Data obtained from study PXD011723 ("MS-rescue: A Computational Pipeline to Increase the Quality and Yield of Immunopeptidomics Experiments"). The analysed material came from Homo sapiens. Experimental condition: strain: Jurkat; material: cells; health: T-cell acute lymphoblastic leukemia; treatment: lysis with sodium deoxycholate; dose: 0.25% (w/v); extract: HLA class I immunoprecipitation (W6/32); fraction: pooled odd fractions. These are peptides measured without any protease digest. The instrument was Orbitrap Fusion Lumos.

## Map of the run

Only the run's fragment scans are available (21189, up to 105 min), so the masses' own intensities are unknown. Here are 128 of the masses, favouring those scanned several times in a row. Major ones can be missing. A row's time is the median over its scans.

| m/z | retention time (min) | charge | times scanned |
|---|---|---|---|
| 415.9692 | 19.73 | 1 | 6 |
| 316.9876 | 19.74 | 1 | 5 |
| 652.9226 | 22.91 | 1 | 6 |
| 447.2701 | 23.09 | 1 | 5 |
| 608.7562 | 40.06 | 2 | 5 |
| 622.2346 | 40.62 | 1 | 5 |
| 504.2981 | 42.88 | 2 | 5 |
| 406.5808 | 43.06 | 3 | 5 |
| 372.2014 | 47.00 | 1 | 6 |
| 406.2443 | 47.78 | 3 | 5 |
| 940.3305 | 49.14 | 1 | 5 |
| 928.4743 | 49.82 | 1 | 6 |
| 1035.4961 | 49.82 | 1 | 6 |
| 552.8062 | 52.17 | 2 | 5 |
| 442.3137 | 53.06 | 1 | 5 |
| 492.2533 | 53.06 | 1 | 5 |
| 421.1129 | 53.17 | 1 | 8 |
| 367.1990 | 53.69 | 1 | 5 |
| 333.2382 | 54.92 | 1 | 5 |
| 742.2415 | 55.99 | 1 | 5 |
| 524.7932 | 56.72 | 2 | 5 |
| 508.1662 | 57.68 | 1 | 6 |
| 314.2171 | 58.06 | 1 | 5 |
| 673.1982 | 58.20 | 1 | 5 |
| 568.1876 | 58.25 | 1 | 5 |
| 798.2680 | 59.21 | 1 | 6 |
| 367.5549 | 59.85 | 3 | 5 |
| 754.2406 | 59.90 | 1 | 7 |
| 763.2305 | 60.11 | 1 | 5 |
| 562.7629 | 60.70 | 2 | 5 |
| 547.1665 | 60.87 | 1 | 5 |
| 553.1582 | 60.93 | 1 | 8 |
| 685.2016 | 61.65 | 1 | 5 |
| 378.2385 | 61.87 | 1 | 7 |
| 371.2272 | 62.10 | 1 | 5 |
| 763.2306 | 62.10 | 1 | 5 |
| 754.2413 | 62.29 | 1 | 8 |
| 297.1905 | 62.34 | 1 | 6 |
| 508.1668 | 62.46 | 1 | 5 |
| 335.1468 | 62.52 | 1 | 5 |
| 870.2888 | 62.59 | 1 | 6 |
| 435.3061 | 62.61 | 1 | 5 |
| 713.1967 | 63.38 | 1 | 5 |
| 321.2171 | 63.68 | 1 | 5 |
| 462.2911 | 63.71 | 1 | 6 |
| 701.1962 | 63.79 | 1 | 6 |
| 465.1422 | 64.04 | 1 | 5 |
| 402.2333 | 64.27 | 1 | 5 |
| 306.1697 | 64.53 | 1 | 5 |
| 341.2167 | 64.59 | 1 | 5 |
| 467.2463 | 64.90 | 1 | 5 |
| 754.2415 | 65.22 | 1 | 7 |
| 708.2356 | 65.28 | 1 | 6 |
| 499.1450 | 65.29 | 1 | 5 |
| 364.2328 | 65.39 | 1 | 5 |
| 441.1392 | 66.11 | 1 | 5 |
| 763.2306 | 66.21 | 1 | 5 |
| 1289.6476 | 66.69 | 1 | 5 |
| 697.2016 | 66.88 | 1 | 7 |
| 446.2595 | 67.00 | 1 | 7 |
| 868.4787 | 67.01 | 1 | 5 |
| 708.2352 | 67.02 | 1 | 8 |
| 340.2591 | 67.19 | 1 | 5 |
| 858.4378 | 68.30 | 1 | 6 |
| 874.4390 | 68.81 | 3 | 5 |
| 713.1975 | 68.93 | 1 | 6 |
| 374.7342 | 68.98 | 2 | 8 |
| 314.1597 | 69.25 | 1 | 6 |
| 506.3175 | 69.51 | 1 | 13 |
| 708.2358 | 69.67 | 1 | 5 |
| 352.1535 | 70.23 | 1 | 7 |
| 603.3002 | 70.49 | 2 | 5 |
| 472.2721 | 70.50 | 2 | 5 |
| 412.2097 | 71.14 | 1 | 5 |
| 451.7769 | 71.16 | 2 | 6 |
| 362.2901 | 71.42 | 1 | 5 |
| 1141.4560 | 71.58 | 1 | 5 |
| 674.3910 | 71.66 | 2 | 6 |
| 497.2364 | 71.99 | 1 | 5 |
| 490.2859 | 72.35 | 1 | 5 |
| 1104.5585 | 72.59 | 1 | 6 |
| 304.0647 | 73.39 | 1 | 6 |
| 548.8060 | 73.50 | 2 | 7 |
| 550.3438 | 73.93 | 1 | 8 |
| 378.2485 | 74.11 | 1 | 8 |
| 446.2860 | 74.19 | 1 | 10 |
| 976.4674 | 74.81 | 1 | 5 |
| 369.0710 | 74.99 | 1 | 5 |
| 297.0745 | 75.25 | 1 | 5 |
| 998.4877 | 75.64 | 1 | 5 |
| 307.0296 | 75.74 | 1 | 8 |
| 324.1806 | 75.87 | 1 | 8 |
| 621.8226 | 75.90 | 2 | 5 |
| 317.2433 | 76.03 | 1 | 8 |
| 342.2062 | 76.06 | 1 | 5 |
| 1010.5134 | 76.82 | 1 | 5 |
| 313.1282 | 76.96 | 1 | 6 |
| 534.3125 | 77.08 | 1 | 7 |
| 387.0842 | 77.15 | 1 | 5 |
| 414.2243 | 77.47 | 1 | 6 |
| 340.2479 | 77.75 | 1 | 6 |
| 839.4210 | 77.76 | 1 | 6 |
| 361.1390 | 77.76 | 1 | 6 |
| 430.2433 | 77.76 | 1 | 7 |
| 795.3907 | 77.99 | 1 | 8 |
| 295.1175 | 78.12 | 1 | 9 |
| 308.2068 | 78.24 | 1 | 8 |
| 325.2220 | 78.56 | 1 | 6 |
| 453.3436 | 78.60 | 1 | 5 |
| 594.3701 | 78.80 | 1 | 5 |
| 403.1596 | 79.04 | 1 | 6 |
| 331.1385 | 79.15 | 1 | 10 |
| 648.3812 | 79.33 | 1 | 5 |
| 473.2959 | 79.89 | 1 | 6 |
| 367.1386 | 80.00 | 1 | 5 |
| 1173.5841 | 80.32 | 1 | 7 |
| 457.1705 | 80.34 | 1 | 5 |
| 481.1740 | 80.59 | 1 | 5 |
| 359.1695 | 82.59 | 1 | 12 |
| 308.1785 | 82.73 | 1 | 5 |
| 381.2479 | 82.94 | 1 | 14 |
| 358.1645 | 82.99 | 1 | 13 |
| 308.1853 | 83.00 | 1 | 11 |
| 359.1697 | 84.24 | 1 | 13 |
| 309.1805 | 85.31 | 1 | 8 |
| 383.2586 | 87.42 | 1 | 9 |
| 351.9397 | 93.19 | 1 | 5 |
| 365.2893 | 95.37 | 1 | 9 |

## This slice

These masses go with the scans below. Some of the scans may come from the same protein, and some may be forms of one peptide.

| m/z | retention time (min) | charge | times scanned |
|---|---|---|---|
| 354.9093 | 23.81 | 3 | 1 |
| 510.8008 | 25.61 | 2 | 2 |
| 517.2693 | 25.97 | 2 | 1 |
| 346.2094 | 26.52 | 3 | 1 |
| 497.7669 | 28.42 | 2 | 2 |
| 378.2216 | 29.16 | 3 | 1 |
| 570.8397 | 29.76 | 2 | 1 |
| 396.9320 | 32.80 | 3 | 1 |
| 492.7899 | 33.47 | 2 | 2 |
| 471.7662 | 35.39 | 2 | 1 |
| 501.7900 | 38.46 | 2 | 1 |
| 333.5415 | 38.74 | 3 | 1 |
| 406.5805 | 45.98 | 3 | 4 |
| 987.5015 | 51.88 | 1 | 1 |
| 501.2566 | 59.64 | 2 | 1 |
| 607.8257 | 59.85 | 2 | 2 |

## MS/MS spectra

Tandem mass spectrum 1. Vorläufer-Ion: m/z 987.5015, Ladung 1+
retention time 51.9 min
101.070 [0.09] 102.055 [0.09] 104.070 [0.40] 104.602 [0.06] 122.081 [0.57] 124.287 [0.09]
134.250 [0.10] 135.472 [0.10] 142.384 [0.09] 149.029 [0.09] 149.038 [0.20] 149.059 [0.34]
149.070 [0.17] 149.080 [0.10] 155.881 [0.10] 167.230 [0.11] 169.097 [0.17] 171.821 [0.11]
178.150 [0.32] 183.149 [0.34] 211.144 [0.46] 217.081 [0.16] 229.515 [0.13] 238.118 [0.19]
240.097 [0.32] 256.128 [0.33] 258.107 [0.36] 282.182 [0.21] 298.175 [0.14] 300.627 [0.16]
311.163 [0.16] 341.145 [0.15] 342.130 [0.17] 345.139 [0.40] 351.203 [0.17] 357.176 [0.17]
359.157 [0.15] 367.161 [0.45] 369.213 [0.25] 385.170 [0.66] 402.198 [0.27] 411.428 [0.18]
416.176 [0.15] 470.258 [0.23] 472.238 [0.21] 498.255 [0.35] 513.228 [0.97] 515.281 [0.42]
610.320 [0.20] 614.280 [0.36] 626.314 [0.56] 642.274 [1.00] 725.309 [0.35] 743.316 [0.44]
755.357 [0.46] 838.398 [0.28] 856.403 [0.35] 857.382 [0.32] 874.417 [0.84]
Candidate peptides:
* IPASEQETL	99%
From: E3 ubiquitin-protein ligase Mdm2 (MDM2, Q00987)
What each peak is:
101.070 → immonium Q
102.055 → immonium E
183.149 → a2
211.144 → b2
238.118 → PAS-H2O internal
256.128 → PAS internal
282.182 → b3
341.145 → QET-H2O internal
345.139 → SEQ internal
351.203 → b4-H2O
359.157 → QET internal
369.213 → b4
385.170 → PASE internal
416.176 → ASEQ internal
470.258 → a5
472.238 → y4-H2O
498.255 → b5
513.228 → PASEQ internal
626.314 → b6
642.274 → PASEQE internal
755.357 → b7
838.398 → b8-H2O
856.403 → b8
857.382 → y8-NH3
874.417 → y8

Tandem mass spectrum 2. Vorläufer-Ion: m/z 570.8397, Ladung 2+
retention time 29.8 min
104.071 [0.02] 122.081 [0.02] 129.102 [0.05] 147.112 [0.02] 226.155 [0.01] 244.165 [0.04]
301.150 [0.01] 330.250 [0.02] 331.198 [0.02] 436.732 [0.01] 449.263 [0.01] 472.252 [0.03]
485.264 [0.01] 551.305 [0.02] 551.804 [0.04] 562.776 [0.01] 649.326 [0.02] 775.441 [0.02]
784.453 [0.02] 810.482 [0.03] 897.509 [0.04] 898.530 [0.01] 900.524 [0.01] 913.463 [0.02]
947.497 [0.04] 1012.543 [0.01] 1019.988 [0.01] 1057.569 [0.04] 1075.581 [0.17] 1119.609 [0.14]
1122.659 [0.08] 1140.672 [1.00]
Candidate peptides:
* RTVDLPKSPK	90%
From: Protein THEMIS (THEMIS, Q8N1K5)
What each peak is:
129.102 → y1-H2O
147.112 → y1
226.155 → y2-H2O
244.165 → y2
331.198 → y3
449.263 → b8++
472.252 → b4
784.453 → y7
810.482 → b7
897.509 → b8
1140.672 → p

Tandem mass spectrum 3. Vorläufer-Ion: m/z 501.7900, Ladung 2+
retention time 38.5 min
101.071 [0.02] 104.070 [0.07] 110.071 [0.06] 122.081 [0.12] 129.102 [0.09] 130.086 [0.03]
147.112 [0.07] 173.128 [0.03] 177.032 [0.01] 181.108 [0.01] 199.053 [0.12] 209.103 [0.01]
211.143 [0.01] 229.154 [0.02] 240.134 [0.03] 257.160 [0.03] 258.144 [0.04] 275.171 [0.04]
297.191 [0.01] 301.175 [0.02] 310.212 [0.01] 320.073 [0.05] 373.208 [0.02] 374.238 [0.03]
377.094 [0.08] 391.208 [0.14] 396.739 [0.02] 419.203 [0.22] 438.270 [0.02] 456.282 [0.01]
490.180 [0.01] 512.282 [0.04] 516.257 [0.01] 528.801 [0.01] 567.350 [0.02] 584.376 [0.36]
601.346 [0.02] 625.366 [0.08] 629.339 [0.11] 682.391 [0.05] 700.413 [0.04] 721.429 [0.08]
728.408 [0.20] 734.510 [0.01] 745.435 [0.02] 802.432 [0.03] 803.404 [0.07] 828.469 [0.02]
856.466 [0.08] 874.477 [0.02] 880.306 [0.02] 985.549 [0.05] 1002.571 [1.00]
Candidate peptides:
* [Gln->pyro-Glu]-QVAHPLVQK	99%
From: FHF complex subunit HOOK-interacting protein 1B (FHIP1B, Q8N612)
What each peak is:
101.071 → immonium Q
110.071 → immonium H
129.102 → y1-H2O
130.086 → y1-NH3
147.112 → y1
257.160 → y2-H2O
258.144 → y2-NH3
275.171 → y2
310.212 → PLV internal
374.238 → y3
391.208 → a4
396.739 → y7++
419.203 → b4
438.270 → PLVQ internal
516.257 → b5
567.350 → y5-NH3
584.376 → y5
601.346 → a6
629.339 → b6
700.413 → a7
721.429 → y6
728.408 → b7
828.469 → a8
856.466 → b8
1002.571 → p

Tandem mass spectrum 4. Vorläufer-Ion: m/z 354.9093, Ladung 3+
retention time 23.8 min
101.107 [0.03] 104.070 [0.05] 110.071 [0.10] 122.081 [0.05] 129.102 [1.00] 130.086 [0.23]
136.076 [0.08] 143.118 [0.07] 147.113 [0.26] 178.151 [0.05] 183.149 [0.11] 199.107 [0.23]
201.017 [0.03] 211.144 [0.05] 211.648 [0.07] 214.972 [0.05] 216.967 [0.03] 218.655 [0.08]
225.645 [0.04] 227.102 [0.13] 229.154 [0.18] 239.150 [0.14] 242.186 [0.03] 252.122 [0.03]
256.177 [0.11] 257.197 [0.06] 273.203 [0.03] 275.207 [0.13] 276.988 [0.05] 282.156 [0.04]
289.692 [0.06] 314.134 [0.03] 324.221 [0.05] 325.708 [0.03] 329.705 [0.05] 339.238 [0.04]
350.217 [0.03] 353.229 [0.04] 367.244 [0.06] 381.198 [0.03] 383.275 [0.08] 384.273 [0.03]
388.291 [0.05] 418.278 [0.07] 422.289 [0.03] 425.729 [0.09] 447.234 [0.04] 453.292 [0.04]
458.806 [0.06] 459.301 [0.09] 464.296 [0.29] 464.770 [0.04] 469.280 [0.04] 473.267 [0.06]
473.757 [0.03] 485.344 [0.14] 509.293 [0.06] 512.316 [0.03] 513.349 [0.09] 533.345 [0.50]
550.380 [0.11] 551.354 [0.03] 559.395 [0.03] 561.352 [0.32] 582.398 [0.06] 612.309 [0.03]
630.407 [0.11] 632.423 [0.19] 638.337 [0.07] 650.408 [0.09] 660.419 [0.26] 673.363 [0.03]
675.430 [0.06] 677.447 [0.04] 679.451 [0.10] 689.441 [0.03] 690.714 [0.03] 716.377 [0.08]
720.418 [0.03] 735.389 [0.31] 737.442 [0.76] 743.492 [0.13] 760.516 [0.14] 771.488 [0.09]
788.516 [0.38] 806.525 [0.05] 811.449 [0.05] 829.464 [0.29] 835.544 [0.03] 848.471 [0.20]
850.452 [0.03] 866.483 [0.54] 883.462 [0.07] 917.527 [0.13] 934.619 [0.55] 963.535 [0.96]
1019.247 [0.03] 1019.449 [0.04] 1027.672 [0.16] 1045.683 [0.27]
Candidate peptides:
* KVRPPPLKK	99%
From: Protein capicua homolog (CIC, Q96RK0)
What each peak is:
101.107 → a1
129.102 → y1-H2O
130.086 → y1-NH3
147.113 → y1
211.144 → b2-NH3
257.197 → y2-H2O
275.207 → y2
289.692 → b5++
329.705 → b6-NH3++
339.238 → PLK internal
353.229 → VRP internal
367.244 → b3-NH3
384.273 → b3
388.291 → y3
418.278 → y7++
458.806 → b8++
459.301 → y8-NH3++
464.296 → b4-NH3
485.344 → y4
533.345 → PPPLK internal
561.352 → b5-NH3
582.398 → y5
675.430 → b6
679.451 → y6
760.516 → a7
771.488 → b7-NH3
788.516 → b7
835.544 → y7
934.619 → y8

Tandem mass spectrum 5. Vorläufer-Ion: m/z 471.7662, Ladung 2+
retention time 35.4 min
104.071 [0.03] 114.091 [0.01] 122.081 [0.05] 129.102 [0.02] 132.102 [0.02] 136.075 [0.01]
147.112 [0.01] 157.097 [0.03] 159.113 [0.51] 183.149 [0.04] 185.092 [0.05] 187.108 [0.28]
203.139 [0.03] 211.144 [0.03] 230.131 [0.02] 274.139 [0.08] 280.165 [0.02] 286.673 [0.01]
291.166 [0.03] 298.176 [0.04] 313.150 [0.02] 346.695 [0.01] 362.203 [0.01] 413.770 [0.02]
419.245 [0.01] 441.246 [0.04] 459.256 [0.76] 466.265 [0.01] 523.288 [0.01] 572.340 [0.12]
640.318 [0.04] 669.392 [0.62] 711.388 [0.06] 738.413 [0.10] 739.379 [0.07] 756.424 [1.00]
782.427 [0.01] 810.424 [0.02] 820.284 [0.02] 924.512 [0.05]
Candidate peptides:
* SVSPIPAGSK	99%
From: Cytoplasmic dynein 1 light intermediate chain 1 (DYNC1LI1, Q9Y6G9)
What each peak is:
129.102 → y1-H2O
147.112 → y1
157.097 → SP-CO internal
159.113 → a2
183.149 → PI-CO internal
185.092 → SP internal
187.108 → b2
211.144 → PI internal
230.131 → y5++
274.139 → b3
280.165 → SPI-H2O internal
286.673 → y6++
291.166 → y3
298.176 → SPI internal
313.150 → PAGS internal
362.203 → y4
419.245 → y9-H2O++
441.246 → y5-H2O
459.256 → y5
466.265 → b5-H2O
523.288 → PIPAGS internal
572.340 → y6
669.392 → y7
738.413 → y8-H2O
756.424 → y8

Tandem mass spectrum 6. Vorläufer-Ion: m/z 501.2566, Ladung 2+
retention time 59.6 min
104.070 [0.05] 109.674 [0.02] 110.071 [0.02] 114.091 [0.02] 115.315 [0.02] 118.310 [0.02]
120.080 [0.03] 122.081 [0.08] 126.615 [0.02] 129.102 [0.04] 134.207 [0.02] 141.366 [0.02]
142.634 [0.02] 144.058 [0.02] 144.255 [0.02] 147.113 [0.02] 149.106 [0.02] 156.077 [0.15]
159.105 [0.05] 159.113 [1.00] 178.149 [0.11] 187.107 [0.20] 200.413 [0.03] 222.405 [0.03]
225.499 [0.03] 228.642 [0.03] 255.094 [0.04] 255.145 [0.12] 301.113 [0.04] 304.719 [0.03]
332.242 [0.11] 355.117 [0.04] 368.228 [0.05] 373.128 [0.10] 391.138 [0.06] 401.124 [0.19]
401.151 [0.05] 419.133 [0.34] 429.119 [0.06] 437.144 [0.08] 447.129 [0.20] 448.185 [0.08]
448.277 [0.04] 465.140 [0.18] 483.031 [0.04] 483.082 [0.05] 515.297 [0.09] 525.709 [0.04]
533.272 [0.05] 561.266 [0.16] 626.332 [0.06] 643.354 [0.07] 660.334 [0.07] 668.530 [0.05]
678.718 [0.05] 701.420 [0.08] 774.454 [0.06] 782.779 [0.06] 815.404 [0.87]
Candidate peptides:
* SVGDQFLVH	99%
From: Protein THEMIS (THEMIS, Q8N1K5)
What each peak is:
110.071 → immonium H
120.080 → immonium F
156.077 → y1
159.113 → a2
187.107 → b2
255.145 → y2
301.113 → GDQ internal
368.228 → y3
448.185 → GDQF internal
515.297 → y4
626.332 → y5-NH3
643.354 → y5
815.404 → y7

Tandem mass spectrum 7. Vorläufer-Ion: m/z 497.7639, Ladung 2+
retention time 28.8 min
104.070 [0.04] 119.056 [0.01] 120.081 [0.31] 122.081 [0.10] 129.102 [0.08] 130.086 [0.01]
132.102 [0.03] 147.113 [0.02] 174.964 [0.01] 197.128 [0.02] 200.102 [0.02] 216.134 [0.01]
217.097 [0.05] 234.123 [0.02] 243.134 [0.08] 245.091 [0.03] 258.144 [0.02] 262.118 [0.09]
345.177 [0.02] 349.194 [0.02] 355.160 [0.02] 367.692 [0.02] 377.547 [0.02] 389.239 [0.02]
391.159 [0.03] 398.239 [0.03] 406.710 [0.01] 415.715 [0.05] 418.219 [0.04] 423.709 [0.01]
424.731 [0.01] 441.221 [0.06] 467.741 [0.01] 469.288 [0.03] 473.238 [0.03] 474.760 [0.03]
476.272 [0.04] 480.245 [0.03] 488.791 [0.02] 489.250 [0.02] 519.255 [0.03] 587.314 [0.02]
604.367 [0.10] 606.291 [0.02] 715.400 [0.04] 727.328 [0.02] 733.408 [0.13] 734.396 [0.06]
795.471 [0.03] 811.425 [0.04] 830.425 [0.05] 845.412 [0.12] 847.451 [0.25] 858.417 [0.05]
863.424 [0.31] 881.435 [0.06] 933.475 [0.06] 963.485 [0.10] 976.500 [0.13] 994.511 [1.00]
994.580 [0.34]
Candidate peptides:
* FNEKSKEL	98%
From: Keratin, type I cytoskeletal 10 (KRT10, P13645) (or a close relative), a common contaminant
What each peak is:
120.081 → immonium F
132.102 → y1
216.134 → KS internal
234.123 → a2
243.134 → y2-H2O
245.091 → b2-NH3
258.144 → EK internal
262.118 → b2
345.177 → EKS internal
367.692 → b6++
389.239 → y3
391.159 → b3
415.715 → y7-NH3++
476.272 → y4
489.250 → p-NH3++
519.255 → b4
604.367 → y5
606.291 → b5
715.400 → y6-H2O
733.408 → y6
830.425 → y7-NH3
845.412 → b7-H2O
847.451 → y7
863.424 → b7

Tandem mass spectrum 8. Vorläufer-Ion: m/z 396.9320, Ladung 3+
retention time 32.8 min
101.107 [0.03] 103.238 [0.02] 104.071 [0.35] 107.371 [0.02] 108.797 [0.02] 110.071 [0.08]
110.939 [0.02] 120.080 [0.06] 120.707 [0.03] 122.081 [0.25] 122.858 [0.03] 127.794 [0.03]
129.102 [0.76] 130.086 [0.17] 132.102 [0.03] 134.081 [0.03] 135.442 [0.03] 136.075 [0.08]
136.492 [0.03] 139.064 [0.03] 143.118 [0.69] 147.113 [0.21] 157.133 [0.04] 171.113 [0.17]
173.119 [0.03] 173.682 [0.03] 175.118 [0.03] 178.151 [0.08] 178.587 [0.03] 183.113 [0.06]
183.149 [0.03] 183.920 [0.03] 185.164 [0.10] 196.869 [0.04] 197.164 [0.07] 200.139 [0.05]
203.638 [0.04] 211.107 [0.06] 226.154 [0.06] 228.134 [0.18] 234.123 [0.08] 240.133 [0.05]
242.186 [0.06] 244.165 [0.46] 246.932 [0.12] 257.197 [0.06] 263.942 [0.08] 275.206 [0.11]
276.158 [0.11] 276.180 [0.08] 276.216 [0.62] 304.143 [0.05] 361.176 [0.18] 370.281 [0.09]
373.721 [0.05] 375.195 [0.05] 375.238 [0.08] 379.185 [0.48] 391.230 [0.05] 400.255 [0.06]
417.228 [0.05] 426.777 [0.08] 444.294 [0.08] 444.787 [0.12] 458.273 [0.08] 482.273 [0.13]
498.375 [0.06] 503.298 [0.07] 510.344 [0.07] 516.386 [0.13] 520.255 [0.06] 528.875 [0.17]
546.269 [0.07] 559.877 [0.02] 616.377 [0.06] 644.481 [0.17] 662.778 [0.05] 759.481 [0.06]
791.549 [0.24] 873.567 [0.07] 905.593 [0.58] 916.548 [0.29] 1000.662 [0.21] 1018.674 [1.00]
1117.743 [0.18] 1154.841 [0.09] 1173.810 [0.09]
Candidate peptides:
* AVLNFKLKKK	99%
From: Small integral membrane protein 7 (SMIM7, Q9BQ49)
What each peak is:
101.107 → immonium K
120.080 → immonium F
129.102 → y1-H2O
130.086 → y1-NH3
143.118 → a2
147.113 → y1
171.113 → b2
257.197 → y2-H2O
275.206 → y2
370.281 → KLK internal
444.787 → y7-NH3++
498.375 → y4-H2O
503.298 → LNFK internal
516.386 → y4
644.481 → y5
791.549 → y6
905.593 → y7
1018.674 → y8
1117.743 → y9

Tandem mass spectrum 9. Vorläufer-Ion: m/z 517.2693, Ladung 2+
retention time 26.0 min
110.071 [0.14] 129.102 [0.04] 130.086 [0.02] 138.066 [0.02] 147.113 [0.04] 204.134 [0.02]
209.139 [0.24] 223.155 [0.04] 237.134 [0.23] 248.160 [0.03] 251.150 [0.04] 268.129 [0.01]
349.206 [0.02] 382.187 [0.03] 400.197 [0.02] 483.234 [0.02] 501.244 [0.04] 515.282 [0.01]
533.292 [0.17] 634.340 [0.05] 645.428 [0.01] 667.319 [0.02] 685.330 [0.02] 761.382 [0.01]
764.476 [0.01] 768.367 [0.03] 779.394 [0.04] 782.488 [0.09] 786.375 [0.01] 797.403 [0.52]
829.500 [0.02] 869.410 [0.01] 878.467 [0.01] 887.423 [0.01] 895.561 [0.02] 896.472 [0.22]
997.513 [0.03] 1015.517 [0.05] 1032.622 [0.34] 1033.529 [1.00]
Candidate peptides:
* HVYTPSTTK	99%
From: Ankyrin repeat family A protein 2 (ANKRA2, Q9H9E1)
What each peak is:
110.071 → immonium H
129.102 → y1-H2O
130.086 → y1-NH3
147.113 → y1
209.139 → a2
237.134 → b2
248.160 → y2
349.206 → y3
382.187 → b3-H2O
400.197 → b3
483.234 → b4-H2O
501.244 → b4
515.282 → y5-H2O
533.292 → y5
634.340 → y6
667.319 → b6-H2O
685.330 → b6
768.367 → b7-H2O
779.394 → y7-H2O
786.375 → b7
797.403 → y7
869.410 → b8-H2O
878.467 → y8-H2O
887.423 → b8
896.472 → y8
1033.529 → p

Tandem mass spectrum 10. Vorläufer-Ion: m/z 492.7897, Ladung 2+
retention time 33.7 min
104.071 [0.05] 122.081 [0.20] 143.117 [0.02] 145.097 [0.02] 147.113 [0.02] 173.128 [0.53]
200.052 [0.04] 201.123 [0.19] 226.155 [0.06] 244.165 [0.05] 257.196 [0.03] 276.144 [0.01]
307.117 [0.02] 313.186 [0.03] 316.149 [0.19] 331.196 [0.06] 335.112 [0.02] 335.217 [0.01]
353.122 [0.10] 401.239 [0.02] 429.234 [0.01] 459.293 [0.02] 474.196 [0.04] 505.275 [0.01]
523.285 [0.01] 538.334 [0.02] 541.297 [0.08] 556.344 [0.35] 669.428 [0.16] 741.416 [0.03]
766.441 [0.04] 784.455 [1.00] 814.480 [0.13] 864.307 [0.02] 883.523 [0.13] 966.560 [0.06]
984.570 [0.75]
Against scan 2, this peptide measures about 156.10 Da lighter. Recurring here: scan 2's y1, y2, y3 and y7. Moved by the same mass: scan 2's b4 to 316.149 (b3 here), b8 to 741.416 (b7 here).
Candidate peptides:
* TVDLPKSPK	99%
From: Protein THEMIS (THEMIS, Q8N1K5)
What each peak is:
147.113 → y1
173.128 → a2
201.123 → b2
226.155 → y2-H2O
244.165 → y2
313.186 → y3-H2O
316.149 → b3
331.196 → y3
335.217 → y6++
401.239 → a4
429.234 → b4
459.293 → y4
538.334 → y5-H2O
556.344 → y5
669.428 → y6
741.416 → b7
766.441 → y7-H2O
784.455 → y7
883.523 → y8
984.570 → p

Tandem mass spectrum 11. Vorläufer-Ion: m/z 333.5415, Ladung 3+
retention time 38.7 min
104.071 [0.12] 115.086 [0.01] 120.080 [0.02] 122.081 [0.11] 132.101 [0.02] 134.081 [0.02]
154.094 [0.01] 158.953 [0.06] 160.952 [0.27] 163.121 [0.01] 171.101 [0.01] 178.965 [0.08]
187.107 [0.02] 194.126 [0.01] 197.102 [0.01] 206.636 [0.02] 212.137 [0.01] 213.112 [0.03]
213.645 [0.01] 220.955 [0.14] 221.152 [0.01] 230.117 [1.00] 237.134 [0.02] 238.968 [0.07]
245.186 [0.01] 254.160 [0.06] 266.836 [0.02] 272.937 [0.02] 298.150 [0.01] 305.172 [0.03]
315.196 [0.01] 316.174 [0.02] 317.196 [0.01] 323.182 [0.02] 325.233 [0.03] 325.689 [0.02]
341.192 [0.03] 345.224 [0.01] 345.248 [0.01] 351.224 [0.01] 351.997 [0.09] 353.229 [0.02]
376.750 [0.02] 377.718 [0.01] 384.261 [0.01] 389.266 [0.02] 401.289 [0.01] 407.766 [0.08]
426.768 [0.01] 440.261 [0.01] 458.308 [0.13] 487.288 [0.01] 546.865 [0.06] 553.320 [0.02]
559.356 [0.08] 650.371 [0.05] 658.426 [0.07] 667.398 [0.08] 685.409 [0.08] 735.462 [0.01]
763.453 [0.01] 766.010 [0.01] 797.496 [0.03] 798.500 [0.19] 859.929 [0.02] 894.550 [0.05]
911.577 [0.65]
Candidate peptides:
* SPRVTGRLL	99%
From: Glutamate-rich WD repeat-containing protein 1 (GRWD1, Q9BQ67)
What each peak is:
132.101 → y1
171.101 → b3++
245.186 → y2
323.182 → b3-H2O
341.192 → b3
353.229 → PRV internal
377.718 → b7++
384.261 → y3-NH3
401.289 → y3
407.766 → y7++
440.261 → b4
458.308 → y4
559.356 → y5
658.426 → y6
667.398 → PRVTGR internal
797.496 → y7-NH3
894.550 → y8-NH3
911.577 → y8

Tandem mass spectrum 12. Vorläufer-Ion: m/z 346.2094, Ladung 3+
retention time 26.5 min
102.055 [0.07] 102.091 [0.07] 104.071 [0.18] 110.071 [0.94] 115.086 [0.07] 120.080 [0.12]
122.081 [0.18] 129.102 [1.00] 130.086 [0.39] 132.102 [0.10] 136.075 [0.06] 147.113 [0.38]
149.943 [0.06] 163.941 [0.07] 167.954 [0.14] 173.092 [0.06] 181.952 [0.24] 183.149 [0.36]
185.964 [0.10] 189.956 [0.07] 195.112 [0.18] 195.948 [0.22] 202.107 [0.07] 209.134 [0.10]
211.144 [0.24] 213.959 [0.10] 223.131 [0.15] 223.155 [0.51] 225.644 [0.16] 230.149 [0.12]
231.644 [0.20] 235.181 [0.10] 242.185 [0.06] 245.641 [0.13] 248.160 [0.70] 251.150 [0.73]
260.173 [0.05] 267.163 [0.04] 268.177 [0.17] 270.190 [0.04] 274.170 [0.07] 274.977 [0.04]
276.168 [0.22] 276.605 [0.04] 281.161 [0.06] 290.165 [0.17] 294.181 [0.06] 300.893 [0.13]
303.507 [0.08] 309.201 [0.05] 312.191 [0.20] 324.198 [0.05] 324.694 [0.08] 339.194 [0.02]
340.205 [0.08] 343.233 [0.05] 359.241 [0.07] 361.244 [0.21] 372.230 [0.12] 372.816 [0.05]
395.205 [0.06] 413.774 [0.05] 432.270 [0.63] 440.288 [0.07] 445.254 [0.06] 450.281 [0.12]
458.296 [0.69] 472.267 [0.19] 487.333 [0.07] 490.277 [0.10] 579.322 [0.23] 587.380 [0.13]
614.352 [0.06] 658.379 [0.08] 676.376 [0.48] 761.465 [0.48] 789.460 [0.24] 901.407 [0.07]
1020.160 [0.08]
Candidate peptides:
* HLKAEPLTK	99%
From: Microtubule-actin cross-linking factor 1, isoforms 1/2/3/4/5 (MACF1, Q9UPN3)
What each peak is:
102.055 → immonium E
110.071 → immonium H
129.102 → y1-H2O
130.086 → y1-NH3
147.113 → y1
183.149 → PL-CO internal
211.144 → PL internal
223.155 → a2
225.644 → b4++
230.149 → y2-H2O
242.185 → LK internal
248.160 → y2
251.150 → b2
281.161 → b5-H2O++
290.165 → b5++
294.181 → PLT-H2O internal
312.191 → PLT internal
340.205 → p-H2O+++
343.233 → y3-H2O
361.244 → y3
432.270 → b4-H2O
440.288 → y4-H2O
450.281 → b4
458.296 → y4
579.322 → b5
658.379 → y6
676.376 → b6
761.465 → a7
789.460 → b7

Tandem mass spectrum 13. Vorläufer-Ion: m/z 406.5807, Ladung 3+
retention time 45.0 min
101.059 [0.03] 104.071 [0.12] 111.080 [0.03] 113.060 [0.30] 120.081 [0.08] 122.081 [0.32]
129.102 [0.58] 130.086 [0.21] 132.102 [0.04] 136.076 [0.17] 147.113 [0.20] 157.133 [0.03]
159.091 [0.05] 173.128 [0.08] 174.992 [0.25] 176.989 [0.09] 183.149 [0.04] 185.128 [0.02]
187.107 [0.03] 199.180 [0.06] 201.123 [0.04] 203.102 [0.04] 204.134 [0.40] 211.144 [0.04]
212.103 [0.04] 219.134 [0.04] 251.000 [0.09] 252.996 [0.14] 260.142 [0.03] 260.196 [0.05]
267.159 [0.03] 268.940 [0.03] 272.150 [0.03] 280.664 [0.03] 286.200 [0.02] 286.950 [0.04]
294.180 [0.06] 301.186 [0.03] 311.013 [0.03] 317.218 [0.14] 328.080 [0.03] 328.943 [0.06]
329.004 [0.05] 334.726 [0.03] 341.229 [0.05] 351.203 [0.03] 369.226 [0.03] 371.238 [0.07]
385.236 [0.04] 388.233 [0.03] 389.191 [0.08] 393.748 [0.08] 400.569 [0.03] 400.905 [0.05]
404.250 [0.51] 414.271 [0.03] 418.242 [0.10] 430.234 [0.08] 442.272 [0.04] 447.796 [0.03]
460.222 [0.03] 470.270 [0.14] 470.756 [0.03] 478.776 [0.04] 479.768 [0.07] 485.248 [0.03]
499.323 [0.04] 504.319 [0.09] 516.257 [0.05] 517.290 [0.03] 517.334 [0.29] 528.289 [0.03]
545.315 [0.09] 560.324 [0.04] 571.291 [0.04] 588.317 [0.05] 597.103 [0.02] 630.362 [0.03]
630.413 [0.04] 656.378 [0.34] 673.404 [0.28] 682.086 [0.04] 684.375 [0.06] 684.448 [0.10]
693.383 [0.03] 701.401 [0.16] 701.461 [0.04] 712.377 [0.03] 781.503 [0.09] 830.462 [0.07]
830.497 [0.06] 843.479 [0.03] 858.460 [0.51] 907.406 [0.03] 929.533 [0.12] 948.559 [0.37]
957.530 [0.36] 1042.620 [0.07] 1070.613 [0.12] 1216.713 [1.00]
Candidate peptides:
* KMKEALLSIGK	99%
From: Protein FAM136A (FAM136A, Q96C01)
What each peak is:
129.102 → y1-H2O
130.086 → y1-NH3
147.113 → y1
187.107 → y2-NH3
204.134 → y2
260.142 → b2
317.218 → y3
351.203 → b6++
388.233 → b3
400.905 → p-NH3+++
404.250 → y4
460.222 → MKEA internal
499.323 → y5-H2O
517.334 → y5
545.315 → y10++
560.324 → a5
571.291 → b5-NH3
588.317 → b5
630.413 → y6
673.404 → a6
684.375 → b6-NH3
701.401 → b6
701.461 → y7
830.497 → y8

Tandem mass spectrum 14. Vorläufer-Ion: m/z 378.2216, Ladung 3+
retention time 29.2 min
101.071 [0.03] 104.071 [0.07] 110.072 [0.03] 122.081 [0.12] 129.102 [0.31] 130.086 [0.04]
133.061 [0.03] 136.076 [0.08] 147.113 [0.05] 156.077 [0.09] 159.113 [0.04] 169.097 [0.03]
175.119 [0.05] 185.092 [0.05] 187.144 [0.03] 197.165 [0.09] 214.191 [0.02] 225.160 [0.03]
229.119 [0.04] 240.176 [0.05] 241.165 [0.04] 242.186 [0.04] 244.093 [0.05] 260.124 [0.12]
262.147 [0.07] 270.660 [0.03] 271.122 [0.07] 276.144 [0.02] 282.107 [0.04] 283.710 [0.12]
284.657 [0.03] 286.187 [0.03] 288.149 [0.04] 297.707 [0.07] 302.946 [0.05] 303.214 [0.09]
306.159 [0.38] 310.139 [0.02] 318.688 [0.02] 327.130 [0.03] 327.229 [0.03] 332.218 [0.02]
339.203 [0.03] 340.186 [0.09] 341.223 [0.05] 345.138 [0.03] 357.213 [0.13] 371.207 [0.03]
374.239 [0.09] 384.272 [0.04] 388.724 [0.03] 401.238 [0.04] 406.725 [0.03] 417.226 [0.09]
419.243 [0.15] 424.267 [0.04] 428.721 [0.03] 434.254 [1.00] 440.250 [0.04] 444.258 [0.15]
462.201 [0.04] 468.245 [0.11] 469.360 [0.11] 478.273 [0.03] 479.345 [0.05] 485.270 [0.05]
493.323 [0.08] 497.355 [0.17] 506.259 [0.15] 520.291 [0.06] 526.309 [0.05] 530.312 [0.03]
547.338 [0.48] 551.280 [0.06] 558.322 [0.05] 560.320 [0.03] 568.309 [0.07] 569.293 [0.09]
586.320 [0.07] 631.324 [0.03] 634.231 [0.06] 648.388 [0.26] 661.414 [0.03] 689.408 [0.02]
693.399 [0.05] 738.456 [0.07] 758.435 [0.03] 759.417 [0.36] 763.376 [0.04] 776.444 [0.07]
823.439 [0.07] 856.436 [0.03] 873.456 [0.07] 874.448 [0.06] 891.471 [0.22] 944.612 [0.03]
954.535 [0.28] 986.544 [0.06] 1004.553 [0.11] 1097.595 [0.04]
Candidate peptides:
* KLDQTIMRK	99%
From: SWI/SNF-related matrix-associated actin-dependent regulator of chromatin subfamily D member 1 (SMARCD1, Q96GM5) (or a close relative)
What each peak is:
101.071 → immonium Q
129.102 → y1-H2O
130.086 → y1-NH3
147.113 → y1
214.191 → a2
225.160 → b2-NH3
229.119 → LD internal
242.186 → b2
244.093 → DQ internal
284.657 → b5-H2O++
286.187 → y2-NH3
288.149 → MR internal
303.214 → y2
327.130 → DQT-H2O internal
339.203 → b3-H2O
340.186 → b3-NH3
345.138 → DQT internal
357.213 → b3
388.724 → y6++
417.226 → y3-NH3
434.254 → y3
468.245 → b4-NH3
485.270 → b4
530.312 → y4-NH3
547.338 → y4
558.322 → a5
568.309 → b5-H2O
569.293 → b5-NH3
586.320 → b5
648.388 → y5
758.435 → y6-H2O
759.417 → y6-NH3
776.444 → y6
873.456 → y7-H2O
874.448 → y7-NH3
891.471 → y7
986.544 → b8
1004.553 → y8

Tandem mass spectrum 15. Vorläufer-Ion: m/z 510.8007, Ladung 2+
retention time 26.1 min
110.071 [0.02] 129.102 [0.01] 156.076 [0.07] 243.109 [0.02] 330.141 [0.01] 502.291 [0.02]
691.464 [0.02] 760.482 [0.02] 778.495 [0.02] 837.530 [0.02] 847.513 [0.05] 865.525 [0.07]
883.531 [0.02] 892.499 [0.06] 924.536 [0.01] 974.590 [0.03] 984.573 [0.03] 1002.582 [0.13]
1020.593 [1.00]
Candidate peptides:
* KPRVPLSSH	99%
From: Ubiquitin carboxyl-terminal hydrolase 37 (USP37, Q86T82)
What each peak is:
110.071 → immonium H
156.076 → y1
243.109 → y2
330.141 → y3
502.291 → p-NH3++
691.464 → b6
760.482 → b7-H2O
778.495 → b7
837.530 → a8
847.513 → b8-H2O
865.525 → b8
892.499 → y8
1020.593 → p

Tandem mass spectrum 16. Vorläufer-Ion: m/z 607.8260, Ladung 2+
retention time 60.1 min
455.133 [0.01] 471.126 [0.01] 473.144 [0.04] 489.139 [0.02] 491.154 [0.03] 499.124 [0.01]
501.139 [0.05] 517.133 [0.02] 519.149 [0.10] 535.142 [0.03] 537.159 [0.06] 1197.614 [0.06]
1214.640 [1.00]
Candidate peptides: unassigned

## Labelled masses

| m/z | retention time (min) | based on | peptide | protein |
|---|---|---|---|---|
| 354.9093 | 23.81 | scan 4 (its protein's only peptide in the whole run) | KVRPPPLKK | CIC (rests on one peptide) |
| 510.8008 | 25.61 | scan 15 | KPRVPLSSH | USP37 |
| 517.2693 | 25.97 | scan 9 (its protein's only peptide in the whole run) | HVYTPSTTK | ANKRA2 (rests on one peptide) |
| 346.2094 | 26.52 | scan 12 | HLKAEPLTK | MACF1 |
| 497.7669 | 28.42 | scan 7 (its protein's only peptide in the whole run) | FNEKSKEL | KRT10 (or a close relative), a contaminant (rests on one peptide) |
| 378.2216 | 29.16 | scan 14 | KLDQTIMRK | SMARCD1 (or a close relative) |
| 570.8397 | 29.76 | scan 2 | RTVDLPKSPK | THEMIS |
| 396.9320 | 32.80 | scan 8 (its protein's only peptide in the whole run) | AVLNFKLKKK | SMIM7 (rests on one peptide) |
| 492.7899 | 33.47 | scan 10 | TVDLPKSPK | THEMIS |
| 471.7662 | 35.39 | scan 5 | SVSPIPAGSK | DYNC1LI1 |
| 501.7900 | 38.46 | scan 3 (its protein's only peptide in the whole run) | [Gln->pyro-Glu]-QVAHPLVQK | FHIP1B (rests on one peptide) |
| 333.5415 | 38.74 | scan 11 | SPRVTGRLL | GRWD1 |
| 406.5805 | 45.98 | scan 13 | KMKEALLSIGK | FAM136A |
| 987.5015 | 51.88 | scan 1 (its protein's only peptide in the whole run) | IPASEQETL | MDM2 (rests on one peptide) |
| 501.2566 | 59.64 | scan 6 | SVGDQFLVH | THEMIS |
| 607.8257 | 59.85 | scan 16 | unknown | - |

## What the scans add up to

- Scans 2, 6 and 10: 3 peptides of Protein THEMIS (THEMIS, Q8N1K5). These scans cover residues 384-392 and 577-586 of its 641 residues.